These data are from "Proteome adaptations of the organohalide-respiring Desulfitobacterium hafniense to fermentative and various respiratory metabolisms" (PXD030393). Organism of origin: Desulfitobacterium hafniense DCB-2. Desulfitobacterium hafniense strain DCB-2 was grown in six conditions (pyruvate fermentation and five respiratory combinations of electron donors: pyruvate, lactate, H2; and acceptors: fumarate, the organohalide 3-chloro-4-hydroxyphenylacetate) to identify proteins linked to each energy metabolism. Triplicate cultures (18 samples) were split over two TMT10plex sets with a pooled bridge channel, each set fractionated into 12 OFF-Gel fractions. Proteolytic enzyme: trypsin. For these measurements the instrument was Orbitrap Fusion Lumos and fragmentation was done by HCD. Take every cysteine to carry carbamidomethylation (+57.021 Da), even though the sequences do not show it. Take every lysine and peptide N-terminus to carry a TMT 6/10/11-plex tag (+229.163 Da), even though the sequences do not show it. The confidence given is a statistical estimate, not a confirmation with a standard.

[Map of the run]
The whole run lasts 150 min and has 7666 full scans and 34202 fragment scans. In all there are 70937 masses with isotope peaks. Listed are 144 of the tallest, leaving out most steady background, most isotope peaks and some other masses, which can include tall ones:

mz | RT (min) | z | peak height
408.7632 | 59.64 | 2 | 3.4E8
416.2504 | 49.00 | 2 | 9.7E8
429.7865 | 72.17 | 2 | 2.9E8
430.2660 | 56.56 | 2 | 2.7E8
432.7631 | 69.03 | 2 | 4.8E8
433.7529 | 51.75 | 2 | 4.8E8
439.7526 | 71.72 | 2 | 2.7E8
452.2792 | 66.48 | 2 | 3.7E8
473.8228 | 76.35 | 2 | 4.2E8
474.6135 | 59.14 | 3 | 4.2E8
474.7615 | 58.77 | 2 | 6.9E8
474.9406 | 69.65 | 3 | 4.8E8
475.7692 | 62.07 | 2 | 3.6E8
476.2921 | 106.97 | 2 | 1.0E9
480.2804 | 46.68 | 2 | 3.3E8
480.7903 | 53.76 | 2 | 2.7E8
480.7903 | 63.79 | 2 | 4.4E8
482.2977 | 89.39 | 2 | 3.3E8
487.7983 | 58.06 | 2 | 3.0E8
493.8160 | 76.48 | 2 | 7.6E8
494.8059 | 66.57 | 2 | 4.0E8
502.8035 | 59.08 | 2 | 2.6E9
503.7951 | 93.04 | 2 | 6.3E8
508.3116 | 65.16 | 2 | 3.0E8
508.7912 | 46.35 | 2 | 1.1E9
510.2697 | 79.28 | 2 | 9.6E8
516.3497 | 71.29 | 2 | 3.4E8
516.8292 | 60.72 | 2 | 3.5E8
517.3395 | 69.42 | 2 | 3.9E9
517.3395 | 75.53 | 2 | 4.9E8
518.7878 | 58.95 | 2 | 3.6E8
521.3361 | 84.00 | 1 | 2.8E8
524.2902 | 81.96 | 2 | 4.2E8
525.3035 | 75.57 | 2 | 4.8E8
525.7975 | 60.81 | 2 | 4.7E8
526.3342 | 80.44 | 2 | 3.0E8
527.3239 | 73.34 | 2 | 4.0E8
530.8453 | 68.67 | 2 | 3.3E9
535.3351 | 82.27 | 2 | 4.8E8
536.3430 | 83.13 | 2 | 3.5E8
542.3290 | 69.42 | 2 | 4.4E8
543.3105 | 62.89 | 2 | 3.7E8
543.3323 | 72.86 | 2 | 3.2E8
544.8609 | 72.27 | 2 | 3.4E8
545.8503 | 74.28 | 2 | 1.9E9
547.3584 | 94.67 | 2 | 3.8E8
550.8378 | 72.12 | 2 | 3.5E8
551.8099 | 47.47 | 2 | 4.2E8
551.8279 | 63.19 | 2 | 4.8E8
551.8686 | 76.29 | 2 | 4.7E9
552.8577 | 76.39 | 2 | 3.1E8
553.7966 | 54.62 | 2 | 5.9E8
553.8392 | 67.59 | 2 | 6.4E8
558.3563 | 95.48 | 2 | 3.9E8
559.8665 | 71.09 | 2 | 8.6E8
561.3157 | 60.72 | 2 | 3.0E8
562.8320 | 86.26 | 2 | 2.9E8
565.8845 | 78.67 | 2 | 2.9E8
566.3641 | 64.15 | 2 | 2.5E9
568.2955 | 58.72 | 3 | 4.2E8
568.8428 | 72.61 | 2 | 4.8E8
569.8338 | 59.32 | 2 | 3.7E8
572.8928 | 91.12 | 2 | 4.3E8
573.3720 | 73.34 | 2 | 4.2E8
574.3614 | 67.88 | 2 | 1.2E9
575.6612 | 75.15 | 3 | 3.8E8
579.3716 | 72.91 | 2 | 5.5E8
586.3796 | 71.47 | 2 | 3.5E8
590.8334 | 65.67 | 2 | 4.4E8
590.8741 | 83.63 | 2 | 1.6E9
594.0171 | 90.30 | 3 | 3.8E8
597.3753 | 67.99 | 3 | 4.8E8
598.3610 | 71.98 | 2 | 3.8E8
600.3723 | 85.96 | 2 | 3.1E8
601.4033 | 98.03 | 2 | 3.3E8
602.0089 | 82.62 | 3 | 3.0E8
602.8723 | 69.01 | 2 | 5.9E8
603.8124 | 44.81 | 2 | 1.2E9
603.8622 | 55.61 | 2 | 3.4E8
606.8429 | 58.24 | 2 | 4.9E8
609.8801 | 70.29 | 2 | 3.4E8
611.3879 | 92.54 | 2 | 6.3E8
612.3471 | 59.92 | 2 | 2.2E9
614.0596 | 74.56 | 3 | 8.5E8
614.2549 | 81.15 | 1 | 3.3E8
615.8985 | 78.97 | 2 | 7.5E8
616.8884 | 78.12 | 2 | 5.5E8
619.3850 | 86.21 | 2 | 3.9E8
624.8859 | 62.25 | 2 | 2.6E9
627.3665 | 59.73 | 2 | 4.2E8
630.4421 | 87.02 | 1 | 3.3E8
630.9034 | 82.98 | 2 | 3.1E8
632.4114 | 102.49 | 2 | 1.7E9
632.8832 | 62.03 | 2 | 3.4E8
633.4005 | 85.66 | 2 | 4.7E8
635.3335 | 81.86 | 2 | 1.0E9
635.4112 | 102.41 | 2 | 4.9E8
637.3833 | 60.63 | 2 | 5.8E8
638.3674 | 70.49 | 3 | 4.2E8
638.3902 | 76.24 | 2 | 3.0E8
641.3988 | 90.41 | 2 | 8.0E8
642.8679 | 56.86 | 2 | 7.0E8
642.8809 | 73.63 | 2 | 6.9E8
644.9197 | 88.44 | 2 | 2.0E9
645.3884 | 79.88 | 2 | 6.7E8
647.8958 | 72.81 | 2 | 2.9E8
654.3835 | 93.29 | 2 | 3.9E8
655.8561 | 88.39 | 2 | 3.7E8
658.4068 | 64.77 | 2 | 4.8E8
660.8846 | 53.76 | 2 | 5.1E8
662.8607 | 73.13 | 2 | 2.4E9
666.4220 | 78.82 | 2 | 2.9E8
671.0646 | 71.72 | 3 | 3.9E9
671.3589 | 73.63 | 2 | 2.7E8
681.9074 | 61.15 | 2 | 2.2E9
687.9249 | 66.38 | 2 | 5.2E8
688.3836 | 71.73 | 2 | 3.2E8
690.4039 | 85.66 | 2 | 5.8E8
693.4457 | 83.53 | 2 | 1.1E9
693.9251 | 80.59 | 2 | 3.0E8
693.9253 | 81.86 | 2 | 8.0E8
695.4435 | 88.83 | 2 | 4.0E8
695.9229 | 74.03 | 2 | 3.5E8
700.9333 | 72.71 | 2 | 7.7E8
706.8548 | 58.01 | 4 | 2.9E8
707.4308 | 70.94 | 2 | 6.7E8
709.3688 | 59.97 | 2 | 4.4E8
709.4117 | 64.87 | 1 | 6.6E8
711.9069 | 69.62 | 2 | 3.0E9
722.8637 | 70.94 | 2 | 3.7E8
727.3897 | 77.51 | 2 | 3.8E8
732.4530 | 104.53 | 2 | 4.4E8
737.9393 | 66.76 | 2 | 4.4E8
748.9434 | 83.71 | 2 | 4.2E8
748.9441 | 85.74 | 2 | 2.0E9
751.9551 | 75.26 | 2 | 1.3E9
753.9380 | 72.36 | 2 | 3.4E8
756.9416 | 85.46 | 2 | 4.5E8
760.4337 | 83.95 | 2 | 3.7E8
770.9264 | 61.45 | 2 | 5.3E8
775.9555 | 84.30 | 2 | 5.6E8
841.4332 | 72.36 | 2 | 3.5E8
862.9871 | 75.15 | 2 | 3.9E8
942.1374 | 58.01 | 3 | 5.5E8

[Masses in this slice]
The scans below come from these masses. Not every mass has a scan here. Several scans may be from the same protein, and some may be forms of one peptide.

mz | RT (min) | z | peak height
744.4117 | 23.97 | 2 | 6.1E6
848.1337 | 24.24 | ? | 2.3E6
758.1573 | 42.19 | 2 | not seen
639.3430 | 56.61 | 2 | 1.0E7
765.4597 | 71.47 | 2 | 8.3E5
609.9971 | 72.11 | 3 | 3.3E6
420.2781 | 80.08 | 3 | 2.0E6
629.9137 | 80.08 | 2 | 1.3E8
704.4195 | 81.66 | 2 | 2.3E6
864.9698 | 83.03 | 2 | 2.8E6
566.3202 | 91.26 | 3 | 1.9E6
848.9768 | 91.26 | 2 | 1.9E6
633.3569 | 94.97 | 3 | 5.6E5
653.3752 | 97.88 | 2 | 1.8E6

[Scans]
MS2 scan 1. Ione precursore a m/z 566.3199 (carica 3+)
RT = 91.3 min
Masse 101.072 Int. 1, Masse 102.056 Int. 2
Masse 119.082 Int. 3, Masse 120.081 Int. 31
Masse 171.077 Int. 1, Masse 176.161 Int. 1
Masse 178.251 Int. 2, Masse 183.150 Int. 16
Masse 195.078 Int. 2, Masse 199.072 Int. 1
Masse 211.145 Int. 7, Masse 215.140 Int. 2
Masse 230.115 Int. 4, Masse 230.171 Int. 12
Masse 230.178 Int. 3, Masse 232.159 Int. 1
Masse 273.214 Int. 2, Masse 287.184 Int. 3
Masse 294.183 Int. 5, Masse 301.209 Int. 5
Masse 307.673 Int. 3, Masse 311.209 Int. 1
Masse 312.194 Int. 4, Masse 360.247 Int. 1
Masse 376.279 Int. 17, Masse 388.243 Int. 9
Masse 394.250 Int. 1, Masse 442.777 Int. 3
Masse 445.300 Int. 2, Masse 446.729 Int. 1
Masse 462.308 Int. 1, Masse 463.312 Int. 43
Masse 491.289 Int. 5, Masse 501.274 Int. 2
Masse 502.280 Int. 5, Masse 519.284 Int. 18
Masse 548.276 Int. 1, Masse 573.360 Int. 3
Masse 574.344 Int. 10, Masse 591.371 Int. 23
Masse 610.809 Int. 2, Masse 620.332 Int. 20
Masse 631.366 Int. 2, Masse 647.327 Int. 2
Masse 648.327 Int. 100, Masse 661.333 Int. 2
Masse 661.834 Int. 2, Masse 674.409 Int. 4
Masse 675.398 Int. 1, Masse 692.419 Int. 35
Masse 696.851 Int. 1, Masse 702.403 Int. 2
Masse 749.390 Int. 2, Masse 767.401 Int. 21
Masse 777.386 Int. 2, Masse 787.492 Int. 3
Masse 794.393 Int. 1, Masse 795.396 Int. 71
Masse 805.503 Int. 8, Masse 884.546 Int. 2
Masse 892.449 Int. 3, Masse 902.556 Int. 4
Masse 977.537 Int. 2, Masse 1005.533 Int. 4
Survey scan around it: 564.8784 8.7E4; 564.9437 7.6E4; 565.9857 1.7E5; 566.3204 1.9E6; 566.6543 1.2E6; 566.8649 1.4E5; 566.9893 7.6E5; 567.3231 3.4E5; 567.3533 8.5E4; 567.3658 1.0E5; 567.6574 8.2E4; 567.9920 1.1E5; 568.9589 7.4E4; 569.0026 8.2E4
Assignments: 376.279 is y1, 463.312 is y2, 232.159 is y2++, 591.371 is y3, 692.419 is y4, 805.503 is y5, 902.556 is y6, 301.209 is b1, 388.243 is b2, 519.284 is b3, 648.327 is b4, 795.396 is b5, 892.449 is b6, 1005.533 is b7, 445.300 is y2-H2O, 573.360 is y3-H2O, 574.344 is y3-NH3, 287.184 is y3-H2O++, 674.409 is y4-H2O, 675.398 is y4-NH3, 787.492 is y5-H2O, 394.250 is y5-H2O++, 884.546 is y6-H2O, 442.777 is y6-H2O++, 501.274 is b3-H2O, 777.386 is b5-H2O, 273.214 is a1, 360.247 is a2, 491.289 is a3, 620.332 is a4, 767.401 is a5, 977.537 is a7, 183.150 is internal-PL-CO, 211.145 is internal-PL, 215.140 is internal-LT, 230.115 is internal-TQ, 294.183 is internal-PLT-H2O, 312.194 is internal-PLT, 101.072 is Q immonium, 102.056 is E immonium, 120.081 is F immonium, 230.171 is whole tag
Shortlist:
1. ASMEFPLTQSK - 0.99

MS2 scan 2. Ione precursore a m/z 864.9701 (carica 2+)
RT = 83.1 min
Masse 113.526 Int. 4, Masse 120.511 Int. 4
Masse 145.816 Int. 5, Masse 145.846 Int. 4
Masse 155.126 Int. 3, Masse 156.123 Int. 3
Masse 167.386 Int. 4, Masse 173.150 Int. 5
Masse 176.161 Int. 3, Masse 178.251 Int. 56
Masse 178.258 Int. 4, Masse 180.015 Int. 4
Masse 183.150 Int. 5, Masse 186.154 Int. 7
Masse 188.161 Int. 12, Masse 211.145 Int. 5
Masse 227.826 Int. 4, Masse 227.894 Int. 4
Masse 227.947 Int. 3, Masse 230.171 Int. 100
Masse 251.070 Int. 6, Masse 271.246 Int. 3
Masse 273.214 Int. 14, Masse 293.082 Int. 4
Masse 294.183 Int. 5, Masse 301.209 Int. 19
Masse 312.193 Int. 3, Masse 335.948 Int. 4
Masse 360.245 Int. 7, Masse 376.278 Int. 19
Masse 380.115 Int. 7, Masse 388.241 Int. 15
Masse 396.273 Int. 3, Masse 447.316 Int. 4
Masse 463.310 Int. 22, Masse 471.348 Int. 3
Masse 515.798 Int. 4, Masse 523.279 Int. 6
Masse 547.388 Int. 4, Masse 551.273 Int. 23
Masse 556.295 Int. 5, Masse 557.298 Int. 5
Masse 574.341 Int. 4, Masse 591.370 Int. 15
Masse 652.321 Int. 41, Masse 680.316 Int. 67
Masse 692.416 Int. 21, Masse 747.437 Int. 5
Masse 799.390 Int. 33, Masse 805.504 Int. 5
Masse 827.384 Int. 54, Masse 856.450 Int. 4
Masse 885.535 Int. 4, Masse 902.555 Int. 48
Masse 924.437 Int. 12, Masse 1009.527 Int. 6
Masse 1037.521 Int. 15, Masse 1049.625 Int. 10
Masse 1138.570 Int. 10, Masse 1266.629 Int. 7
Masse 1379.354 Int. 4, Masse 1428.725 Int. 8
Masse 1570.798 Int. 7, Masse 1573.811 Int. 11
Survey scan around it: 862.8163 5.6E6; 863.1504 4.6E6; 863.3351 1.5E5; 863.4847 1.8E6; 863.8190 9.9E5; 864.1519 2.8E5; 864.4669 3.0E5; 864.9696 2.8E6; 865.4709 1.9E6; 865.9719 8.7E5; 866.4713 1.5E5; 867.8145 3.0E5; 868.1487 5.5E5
Against scan 1, this peptide measures about 31.99 Da heavier. Recurring here: that scan's b1, b2, y1, y2, y3, y4, y5 and y6. Shifted by that mass: scan 1's b3 to 551.273, b4 to 680.316, b5 to 827.384, b6 to 924.437, b7 to 1037.521.
Assignments: 376.278 is y1, 463.310 is y2, 591.370 is y3, 692.416 is y4, 805.504 is y5, 902.555 is y6, 1049.625 is y7, 1428.725 is y10, 301.209 is b1, 388.241 is b2, 551.273 is b3, 680.316 is b4, 827.384 is b5, 924.437 is b6, 1037.521 is b7, 1138.570 is b8, 1266.629 is b9, 574.341 is y3-NH3, 885.535 is y6-NH3, 273.214 is a1, 360.245 is a2, 523.279 is a3, 652.321 is a4, 799.390 is a5, 1009.527 is a7, 856.450 is precursor-NH3++, 183.150 is internal-PL-CO, 211.145 is internal-PL, 251.070 is internal-SM(diox), 293.082 is internal-M(diox)E, 294.183 is internal-PLT-H2O, 312.193 is internal-PLT, 380.115 is internal-SM(diox)E, 230.171 is whole tag
Shortlist:
1. ASM(diox)EFPLTQSK - 0.90

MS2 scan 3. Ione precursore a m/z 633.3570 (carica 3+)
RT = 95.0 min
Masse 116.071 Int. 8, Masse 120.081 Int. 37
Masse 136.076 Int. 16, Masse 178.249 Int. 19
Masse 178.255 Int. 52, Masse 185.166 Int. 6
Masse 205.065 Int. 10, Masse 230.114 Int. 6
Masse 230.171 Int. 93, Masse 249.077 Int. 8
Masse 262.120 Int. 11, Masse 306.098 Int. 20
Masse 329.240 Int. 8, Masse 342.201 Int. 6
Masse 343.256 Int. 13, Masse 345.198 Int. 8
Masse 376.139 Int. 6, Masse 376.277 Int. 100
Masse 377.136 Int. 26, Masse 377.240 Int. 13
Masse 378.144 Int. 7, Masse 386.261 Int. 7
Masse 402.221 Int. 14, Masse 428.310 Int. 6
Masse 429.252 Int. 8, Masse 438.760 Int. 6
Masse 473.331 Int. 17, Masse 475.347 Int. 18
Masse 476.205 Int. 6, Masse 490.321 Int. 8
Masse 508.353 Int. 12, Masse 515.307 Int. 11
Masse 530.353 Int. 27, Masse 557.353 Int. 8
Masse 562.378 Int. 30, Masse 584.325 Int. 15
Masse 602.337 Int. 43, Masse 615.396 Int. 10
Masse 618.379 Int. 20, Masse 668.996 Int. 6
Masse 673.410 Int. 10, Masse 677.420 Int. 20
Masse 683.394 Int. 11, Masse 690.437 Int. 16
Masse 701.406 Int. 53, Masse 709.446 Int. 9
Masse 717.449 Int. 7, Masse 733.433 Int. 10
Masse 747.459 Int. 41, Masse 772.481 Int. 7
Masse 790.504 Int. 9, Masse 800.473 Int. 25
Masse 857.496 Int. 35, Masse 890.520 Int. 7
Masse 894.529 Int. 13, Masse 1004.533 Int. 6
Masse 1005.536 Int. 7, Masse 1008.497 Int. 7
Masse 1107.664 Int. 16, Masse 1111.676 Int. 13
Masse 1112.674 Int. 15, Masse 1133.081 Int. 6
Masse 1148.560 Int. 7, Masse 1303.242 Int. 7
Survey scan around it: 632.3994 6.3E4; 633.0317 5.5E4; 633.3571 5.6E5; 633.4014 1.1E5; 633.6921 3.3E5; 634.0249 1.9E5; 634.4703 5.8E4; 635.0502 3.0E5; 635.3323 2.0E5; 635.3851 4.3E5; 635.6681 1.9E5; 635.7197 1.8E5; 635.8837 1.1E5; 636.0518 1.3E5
Assignments: 376.277 is y1, 475.347 is y2, 562.378 is y3, 690.437 is y5, 747.459 is y6, 894.529 is y7, 402.221 is b2, 515.307 is b3, 602.337 is b4, 701.406 is b5, 800.473 is b6, 857.496 is b7, 1004.533 is b8, 673.410 is y5-NH3, 438.760 is y7-H2O++, 584.325 is b4-H2O, 683.394 is b5-H2O, 772.481 is a6, 205.065 is internal-GM(ox), 262.120 is internal-FGG, 120.081 is F immonium, 230.171 is whole tag, 1005.536 is b8 isotope
Shortlist:
1. GDLSVVGM(ox)FGGASVK - 0.99

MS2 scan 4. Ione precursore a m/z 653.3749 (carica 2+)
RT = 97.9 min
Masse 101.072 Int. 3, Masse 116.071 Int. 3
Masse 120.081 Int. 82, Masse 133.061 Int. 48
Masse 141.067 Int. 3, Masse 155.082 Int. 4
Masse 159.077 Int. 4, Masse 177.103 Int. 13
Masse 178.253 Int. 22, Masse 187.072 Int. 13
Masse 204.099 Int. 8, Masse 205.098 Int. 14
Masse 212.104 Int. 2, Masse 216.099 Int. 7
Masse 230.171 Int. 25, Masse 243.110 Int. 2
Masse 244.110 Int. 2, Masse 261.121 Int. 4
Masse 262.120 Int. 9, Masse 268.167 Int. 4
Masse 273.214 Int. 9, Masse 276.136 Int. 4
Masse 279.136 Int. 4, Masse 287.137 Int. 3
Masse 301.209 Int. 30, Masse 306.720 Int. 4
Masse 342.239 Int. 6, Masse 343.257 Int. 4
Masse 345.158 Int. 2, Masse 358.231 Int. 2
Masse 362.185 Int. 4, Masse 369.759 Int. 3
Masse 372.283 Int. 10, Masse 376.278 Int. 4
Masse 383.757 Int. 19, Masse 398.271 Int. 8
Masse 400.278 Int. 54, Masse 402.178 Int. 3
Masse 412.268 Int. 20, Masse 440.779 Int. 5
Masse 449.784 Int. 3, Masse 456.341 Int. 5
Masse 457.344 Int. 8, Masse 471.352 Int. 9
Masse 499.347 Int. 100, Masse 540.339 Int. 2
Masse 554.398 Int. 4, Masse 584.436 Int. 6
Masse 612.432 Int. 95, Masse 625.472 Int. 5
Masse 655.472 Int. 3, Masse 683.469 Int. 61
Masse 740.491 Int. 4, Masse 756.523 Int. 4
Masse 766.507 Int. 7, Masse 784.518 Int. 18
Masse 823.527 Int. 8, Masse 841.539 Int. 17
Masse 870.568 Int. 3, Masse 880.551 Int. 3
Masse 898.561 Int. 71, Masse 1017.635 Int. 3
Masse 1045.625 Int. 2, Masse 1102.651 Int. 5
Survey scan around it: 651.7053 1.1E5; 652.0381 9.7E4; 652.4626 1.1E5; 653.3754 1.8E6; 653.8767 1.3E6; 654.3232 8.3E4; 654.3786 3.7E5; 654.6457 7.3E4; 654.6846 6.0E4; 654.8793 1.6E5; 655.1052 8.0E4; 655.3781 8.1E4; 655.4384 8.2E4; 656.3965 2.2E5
Assignments: 133.061 is y1, 204.099 is y2, 261.121 is y3, 301.209 is b1, 400.278 is b2, 499.347 is b3, 612.432 is b4, 683.469 is b5, 784.518 is b6, 841.539 is b7, 898.561 is b8, 1045.625 is b9, 1102.651 is b10, 187.072 is y2-NH3, 243.110 is y3-H2O, 766.507 is b6-H2O, 823.527 is b7-H2O, 880.551 is b8-H2O, 273.214 is a1, 372.283 is a2, 471.352 is a3, 584.436 is a4, 655.472 is a5, 756.523 is a6, 870.568 is a8, 1017.635 is a9, 141.067 is internal-TG-H2O, 159.077 is internal-TG, 177.103 is internal-GF-CO, 205.098 is internal-GF, 216.099 is internal-TGG, 262.120 is internal-GGF, 276.136 is internal-FGA, 287.137 is internal-ATGG, 120.081 is F immonium, 230.171 is whole tag
Shortlist:
1. AVVLATGGFGAN - 0.99

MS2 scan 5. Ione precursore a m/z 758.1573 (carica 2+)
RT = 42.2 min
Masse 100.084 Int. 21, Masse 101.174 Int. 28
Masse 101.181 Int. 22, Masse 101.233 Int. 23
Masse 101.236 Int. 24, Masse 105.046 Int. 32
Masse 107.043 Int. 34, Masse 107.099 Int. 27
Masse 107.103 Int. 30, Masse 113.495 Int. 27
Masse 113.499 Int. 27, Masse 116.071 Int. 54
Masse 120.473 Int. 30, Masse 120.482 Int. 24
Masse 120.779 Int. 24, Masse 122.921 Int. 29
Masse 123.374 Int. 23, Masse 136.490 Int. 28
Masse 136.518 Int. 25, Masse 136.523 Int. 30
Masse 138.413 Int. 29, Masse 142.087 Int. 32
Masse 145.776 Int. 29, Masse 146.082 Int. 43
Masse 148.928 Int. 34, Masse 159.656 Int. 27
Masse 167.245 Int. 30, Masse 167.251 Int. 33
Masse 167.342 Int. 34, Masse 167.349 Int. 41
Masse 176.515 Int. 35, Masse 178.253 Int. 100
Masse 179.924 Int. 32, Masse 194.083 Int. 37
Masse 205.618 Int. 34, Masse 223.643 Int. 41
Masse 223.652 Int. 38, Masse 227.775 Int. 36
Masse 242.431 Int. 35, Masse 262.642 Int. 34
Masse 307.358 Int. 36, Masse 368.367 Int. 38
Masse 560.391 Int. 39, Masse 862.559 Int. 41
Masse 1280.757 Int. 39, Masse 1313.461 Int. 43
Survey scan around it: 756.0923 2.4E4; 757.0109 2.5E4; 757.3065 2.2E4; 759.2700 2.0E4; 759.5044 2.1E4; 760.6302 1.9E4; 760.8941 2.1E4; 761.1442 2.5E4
Assignments: nothing assigned
Shortlist: unassigned

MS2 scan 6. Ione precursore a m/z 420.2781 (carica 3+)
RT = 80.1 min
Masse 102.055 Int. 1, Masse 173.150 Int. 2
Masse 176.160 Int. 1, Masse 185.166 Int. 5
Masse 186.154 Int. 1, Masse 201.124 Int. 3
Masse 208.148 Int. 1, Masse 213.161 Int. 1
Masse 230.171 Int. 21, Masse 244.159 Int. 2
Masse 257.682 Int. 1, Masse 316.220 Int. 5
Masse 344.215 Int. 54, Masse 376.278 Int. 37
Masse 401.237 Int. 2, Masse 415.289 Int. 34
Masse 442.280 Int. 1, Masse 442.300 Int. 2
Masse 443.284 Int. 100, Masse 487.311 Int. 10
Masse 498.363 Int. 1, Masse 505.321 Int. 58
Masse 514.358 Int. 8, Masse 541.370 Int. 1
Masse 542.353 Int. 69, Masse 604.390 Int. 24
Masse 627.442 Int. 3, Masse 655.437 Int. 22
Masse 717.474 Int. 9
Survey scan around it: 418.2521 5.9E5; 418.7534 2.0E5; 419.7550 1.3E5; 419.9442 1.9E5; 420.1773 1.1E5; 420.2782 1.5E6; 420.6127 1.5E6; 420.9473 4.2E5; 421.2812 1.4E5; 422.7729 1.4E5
Assignments: 376.278 is y1, 505.321 is y2, 604.390 is y3, 717.474 is y4, 344.215 is b1, 443.284 is b2, 542.353 is b3, 655.437 is b4, 487.311 is y2-H2O, 244.159 is y2-H2O++, 316.220 is a1, 415.289 is a2, 514.358 is a3, 627.442 is a4, 185.166 is internal-VL-CO, 213.161 is internal-VL, 102.055 is E immonium, 230.171 is whole tag
Shortlist:
1. NVVLVEK - 0.99

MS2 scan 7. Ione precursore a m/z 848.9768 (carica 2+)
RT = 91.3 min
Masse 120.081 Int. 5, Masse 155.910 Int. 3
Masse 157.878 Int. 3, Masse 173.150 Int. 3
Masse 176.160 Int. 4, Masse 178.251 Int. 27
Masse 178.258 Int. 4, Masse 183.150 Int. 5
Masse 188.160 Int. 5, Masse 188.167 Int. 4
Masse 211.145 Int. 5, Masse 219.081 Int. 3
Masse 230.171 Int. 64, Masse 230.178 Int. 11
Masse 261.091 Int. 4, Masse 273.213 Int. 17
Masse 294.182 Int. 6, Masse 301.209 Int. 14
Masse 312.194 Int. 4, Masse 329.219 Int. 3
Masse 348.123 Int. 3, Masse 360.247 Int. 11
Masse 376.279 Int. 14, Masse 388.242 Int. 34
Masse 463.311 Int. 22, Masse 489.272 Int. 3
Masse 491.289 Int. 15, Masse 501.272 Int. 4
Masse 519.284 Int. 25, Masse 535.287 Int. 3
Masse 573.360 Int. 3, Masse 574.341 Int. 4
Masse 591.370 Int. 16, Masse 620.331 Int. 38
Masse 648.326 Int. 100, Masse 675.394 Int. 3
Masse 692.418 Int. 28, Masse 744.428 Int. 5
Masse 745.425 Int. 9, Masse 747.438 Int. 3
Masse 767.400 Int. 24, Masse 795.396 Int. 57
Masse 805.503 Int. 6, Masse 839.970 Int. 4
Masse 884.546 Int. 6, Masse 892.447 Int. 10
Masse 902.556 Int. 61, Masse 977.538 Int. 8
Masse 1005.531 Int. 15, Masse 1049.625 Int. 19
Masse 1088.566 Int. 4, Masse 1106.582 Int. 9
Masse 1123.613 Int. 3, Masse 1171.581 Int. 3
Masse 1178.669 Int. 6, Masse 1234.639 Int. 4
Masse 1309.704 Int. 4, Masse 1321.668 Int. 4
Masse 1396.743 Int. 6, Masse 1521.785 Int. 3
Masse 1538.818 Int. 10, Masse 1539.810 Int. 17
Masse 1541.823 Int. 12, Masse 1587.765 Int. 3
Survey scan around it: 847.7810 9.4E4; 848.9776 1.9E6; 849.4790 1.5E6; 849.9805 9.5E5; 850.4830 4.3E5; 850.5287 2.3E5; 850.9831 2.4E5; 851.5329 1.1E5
Same neutral mass as scan 1, in a different charge state and at about the same time. The peaks in common include that scan's b6, b7, y1, y2, y3, y4, y5 and y6.
Assignments: 376.279 is y1, 463.311 is y2, 591.370 is y3, 692.418 is y4, 805.503 is y5, 902.556 is y6, 1049.625 is y7, 1178.669 is y8, 1309.704 is y9, 1396.743 is y10, 301.209 is b1, 388.242 is b2, 519.284 is b3, 648.326 is b4, 795.396 is b5, 892.447 is b6, 1005.531 is b7, 1106.582 is b8, 1234.639 is b9, 1321.668 is b10, 573.360 is y3-H2O, 574.341 is y3-NH3, 675.394 is y4-NH3, 884.546 is y6-H2O, 501.272 is b3-H2O, 1088.566 is b8-H2O, 273.213 is a1, 360.247 is a2, 491.289 is a3, 620.331 is a4, 767.400 is a5, 977.538 is a7, 839.970 is precursor-H2O++, 183.150 is internal-PL-CO, 211.145 is internal-PL, 219.081 is internal-SM, 261.091 is internal-ME, 294.182 is internal-PLT-H2O, 312.194 is internal-PLT, 348.123 is internal-SME, 120.081 is F immonium, 230.171 is whole tag
Shortlist:
1. ASMEFPLTQSK - 0.99

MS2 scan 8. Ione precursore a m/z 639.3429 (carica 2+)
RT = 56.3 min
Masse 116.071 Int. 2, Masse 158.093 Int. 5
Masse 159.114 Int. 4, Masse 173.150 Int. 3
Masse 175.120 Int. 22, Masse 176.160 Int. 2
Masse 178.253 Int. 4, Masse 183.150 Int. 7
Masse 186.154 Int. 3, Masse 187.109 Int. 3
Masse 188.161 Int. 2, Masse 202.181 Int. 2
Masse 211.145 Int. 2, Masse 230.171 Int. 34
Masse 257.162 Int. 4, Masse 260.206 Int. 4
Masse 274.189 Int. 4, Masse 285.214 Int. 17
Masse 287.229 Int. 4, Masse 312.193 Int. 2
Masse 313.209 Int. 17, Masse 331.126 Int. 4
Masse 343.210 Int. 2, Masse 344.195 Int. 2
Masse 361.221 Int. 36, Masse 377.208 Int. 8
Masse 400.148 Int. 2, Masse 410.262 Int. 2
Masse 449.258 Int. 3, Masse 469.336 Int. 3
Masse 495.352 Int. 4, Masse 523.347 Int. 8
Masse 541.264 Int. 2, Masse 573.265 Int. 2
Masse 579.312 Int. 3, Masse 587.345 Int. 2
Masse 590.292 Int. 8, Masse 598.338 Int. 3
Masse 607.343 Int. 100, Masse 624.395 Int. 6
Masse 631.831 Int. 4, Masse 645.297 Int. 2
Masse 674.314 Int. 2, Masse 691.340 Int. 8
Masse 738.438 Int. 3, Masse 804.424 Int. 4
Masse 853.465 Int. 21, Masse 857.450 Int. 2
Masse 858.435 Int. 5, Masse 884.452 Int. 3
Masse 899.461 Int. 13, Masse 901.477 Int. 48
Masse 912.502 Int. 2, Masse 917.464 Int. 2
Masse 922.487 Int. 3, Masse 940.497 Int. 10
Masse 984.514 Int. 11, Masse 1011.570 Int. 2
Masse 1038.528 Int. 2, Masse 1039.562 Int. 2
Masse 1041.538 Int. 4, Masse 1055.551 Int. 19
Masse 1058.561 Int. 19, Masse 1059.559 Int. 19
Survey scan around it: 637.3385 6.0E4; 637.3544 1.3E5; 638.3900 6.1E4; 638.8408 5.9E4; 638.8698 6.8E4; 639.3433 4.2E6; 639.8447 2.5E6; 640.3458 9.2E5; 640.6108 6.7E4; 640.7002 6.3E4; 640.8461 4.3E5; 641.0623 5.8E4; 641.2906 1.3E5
Assignments: 175.120 is y1, 274.189 is y2, 361.221 is y3, 590.292 is y6, 691.340 is y7, 804.424 is y8, 901.477 is y9, 377.208 is b1, 587.345 is b3, 917.464 is b7, 158.093 is y1-NH3, 257.162 is y2-NH3, 343.210 is y3-H2O, 344.195 is y3-NH3, 573.265 is y6-NH3, 674.314 is y7-NH3, 884.452 is y9-NH3, 410.262 is b2-CH4SO, 523.347 is b3-CH4SO, 624.395 is b4-CH4SO, 738.438 is b6-CH4SO, 853.465 is b7-CH4SO, 899.461 is b7-H2O, 940.497 is b8-CH4SO, 1039.562 is b9-CH4SO, 607.343 is precursor-CH4SO++, 312.193 is internal-PIT, 331.126 is internal-TGGN(deam), 541.264 is internal-PITGGN(deam), 230.171 is whole tag
Shortlist:
1. M(ox)PITGGN(deam)SVR - 0.99

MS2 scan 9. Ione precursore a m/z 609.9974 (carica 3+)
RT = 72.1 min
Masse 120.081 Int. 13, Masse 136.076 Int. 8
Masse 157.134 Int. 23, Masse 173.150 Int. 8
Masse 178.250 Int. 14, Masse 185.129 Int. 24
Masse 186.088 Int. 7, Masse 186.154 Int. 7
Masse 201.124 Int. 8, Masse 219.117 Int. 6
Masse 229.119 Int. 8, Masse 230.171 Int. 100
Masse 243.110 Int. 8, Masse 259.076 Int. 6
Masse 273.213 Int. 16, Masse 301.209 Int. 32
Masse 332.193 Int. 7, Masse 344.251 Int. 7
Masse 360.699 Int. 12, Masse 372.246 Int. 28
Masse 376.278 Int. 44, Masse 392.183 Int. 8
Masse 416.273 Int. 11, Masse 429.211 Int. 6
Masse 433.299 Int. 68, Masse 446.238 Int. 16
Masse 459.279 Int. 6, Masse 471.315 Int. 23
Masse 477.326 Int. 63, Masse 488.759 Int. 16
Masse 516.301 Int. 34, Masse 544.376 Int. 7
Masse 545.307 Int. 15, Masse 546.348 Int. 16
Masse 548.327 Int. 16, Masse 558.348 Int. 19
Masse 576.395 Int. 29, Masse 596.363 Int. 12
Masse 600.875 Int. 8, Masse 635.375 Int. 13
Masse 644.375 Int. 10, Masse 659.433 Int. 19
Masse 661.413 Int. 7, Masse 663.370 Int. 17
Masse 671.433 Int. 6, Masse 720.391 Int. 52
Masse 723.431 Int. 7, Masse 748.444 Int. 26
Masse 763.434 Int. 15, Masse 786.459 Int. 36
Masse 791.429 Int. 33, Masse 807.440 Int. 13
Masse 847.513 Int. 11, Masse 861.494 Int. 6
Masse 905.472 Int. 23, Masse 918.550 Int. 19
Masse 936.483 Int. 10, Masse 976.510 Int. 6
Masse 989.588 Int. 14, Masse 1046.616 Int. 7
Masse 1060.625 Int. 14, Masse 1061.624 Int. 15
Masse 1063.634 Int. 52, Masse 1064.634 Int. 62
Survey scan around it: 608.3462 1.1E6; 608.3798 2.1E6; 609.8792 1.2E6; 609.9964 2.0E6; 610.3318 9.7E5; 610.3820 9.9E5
Assignments: 376.278 is y1, 477.326 is y2, 576.395 is y3, 723.431 is y4, 301.209 is b1, 459.279 is b3, 516.301 is b4, 663.370 is b5, 720.391 is b6, 791.429 is b7, 905.472 is b8, 976.510 is b9, 659.433 is y4-CH4SO, 273.213 is a1, 635.375 is a5, 763.434 is a7, 243.110 is internal-GAN, 120.081 is F immonium, 230.171 is whole tag
Shortlist:
1. ATGGFGANAEM(ox)VTK - 0.99

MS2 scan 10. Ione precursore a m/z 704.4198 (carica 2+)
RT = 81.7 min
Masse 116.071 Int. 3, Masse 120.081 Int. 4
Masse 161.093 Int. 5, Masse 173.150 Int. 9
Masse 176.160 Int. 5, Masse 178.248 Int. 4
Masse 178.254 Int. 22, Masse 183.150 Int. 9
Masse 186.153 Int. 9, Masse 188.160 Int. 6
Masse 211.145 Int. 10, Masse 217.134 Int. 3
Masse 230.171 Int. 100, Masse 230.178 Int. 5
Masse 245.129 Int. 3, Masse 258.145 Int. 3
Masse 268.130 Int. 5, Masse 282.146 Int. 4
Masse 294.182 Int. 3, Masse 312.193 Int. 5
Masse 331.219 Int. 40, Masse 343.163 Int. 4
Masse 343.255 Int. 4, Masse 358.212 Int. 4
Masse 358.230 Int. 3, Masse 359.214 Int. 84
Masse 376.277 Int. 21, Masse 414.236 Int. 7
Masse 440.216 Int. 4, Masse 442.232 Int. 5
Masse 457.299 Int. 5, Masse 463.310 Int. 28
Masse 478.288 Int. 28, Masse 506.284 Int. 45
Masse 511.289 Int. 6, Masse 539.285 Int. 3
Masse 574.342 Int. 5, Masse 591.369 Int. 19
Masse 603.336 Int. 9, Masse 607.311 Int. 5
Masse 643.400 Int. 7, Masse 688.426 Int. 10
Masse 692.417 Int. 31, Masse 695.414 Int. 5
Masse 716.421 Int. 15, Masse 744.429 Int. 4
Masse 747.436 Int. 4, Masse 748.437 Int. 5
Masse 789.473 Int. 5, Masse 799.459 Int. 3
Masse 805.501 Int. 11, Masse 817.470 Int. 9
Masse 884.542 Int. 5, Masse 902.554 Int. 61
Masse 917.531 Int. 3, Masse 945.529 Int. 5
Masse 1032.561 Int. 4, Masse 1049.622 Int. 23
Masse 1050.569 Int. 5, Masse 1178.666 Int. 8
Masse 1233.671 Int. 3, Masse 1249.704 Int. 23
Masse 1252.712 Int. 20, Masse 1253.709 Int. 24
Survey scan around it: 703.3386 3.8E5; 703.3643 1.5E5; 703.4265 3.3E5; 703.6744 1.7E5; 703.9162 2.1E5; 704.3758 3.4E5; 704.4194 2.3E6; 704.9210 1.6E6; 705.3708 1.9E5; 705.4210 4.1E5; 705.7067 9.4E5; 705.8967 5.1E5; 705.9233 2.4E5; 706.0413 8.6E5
Relative to scan 1, the neutral mass is about 289.11 Da lighter. Shared peaks include scan 1's y1, y2, y3, y4, y5 and y6. Shifted by that mass: scan 1's b4 to 359.214 (b1 here), b5 to 506.284 (b2 here), b6 to 603.336 (b3 here), b7 to 716.421 (b4 here).
Assignments: 376.277 is y1, 463.310 is y2, 591.369 is y3, 692.417 is y4, 805.501 is y5, 902.554 is y6, 1049.622 is y7, 359.214 is b1, 506.284 is b2, 603.336 is b3, 716.421 is b4, 817.470 is b5, 945.529 is b6, 1032.561 is b7, 574.342 is y3-NH3, 884.542 is y6-H2O, 799.459 is b5-H2O, 331.219 is a1, 478.288 is a2, 688.426 is a4, 789.473 is a5, 917.531 is a6, 695.414 is precursor-H2O++, 183.150 is internal-PL-CO, 211.145 is internal-PL, 217.134 is internal-FP-CO, 245.129 is internal-FP, 294.182 is internal-PLT-H2O, 312.193 is internal-PLT, 358.212 is internal-FPL, 120.081 is F immonium, 230.171 is whole tag
Shortlist:
1. EFPLTQSK - 0.99

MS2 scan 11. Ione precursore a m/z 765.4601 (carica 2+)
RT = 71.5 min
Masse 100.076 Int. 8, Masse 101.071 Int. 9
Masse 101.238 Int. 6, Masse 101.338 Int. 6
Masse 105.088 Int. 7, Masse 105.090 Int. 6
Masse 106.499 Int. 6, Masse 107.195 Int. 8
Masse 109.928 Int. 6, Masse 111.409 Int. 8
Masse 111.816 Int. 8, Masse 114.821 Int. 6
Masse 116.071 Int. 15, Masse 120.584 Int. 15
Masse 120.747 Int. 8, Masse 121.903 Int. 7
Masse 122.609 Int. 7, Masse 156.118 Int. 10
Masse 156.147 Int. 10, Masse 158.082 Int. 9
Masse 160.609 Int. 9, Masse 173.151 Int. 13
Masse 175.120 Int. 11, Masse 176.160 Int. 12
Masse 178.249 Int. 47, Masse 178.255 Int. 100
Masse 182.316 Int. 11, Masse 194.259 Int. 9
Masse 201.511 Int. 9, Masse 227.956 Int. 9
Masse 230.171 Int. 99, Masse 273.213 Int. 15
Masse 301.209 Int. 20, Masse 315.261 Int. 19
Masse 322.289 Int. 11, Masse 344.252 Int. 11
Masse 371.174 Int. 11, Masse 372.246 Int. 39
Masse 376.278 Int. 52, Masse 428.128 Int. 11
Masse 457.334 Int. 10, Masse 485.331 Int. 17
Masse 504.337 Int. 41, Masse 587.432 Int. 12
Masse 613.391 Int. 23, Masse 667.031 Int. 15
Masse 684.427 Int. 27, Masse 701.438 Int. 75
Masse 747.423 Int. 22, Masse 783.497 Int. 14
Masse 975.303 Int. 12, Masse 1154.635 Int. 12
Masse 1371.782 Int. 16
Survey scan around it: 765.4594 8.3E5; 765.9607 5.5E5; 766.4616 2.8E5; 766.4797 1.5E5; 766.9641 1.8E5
Assignments: 376.278 is y1, 504.337 is y3, 747.423 is y5, 301.209 is b1, 372.246 is b2, 485.331 is b3, 613.391 is b4, 684.427 is b5, 783.497 is b6, 1154.635 is b10, 273.213 is a1, 344.252 is a2, 457.334 is a3, 101.071 is Q immonium, 230.171 is whole tag
Shortlist:
1. AAIQAVQDGAK - 0.99

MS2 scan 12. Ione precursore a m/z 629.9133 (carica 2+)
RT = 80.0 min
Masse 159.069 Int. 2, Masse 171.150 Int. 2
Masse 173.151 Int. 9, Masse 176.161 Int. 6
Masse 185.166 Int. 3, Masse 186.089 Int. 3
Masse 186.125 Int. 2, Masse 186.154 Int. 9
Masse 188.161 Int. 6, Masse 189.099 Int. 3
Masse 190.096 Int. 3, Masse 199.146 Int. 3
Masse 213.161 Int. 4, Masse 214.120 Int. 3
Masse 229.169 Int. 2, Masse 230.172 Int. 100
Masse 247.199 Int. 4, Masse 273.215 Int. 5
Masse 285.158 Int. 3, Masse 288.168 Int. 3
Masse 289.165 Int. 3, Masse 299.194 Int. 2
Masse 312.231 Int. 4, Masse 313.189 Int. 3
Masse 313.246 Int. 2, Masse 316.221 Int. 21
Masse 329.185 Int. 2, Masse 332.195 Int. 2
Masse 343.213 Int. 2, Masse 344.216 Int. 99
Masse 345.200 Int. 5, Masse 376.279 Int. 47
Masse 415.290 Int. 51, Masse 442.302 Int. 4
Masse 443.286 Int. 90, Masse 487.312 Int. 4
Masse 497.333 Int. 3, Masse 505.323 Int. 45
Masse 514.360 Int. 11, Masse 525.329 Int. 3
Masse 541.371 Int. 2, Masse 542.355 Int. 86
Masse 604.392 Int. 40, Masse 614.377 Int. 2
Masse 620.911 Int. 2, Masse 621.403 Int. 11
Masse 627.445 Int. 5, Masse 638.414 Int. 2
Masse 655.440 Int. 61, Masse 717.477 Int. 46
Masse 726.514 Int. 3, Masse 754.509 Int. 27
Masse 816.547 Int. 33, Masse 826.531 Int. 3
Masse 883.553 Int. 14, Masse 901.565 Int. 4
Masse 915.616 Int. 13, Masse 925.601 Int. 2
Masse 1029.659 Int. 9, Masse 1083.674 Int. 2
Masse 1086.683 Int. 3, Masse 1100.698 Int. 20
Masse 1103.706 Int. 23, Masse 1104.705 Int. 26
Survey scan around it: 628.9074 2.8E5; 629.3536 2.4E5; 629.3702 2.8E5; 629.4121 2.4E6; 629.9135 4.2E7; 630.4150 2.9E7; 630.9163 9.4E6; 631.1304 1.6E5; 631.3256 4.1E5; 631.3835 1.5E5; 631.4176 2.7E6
Same neutral mass as scan 6, at another charge and at about the same time. Recurring here: that scan's b1, b2, b3, b4, y1, y2, y3 and y4.
Assignments: 376.279 is y1, 505.323 is y2, 604.392 is y3, 717.477 is y4, 816.547 is y5, 915.616 is y6, 344.216 is b1, 443.286 is b2, 542.355 is b3, 655.440 is b4, 754.509 is b5, 883.553 is b6, 487.312 is y2-H2O, 525.329 is b3-NH3, 638.414 is b4-NH3, 316.221 is a1, 415.290 is a2, 514.360 is a3, 627.445 is a4, 726.514 is a5, 620.911 is precursor-H2O++, 621.403 is precursor-NH3++, 171.150 is internal-VV-CO, 185.166 is internal-VL-CO, 199.146 is internal-VV, 213.161 is internal-VL, 312.231 is internal-VVL, 230.172 is whole tag
Shortlist:
1. NVVLVEK - 0.99

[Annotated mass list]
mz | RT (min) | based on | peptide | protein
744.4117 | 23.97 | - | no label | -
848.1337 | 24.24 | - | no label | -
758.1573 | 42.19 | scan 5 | no label | -
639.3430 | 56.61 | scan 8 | M(ox)PITGGN(deam)SVR | Urocanate reductase (B8FUP4)
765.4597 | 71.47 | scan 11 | AAIQAVQDGAK | Urocanate reductase (B8FUP4)
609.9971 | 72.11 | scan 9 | ATGGFGANAEM(ox)VTK | Urocanate reductase (B8FUP4)
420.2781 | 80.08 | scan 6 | NVVLVEK | Urocanate reductase (B8FUP4)
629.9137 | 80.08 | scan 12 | NVVLVEK | Urocanate reductase (B8FUP4)
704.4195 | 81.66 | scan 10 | EFPLTQSK | Urocanate reductase (B8FUP4)
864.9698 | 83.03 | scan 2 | ASM(diox)EFPLTQSK | Urocanate reductase (B8FUP4)
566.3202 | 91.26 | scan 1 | ASMEFPLTQSK | Urocanate reductase (B8FUP4)
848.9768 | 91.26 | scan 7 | ASMEFPLTQSK | Urocanate reductase (B8FUP4)
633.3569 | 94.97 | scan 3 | GDLSVVGM(ox)FGGASVK | Urocanate reductase (B8FUP4)
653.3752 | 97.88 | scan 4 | AVVLATGGFGAN | Urocanate reductase (B8FUP4)

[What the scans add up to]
- Scans 1, 2, 3, 4, 6, 7, 8, 9, 10, 11 and 12: 8 peptides of Urocanate reductase (Dhaf_4309, B8FUP4). These scans cover residues 57-84, 145-159, 224-241 and 399-409 of its 598 residues.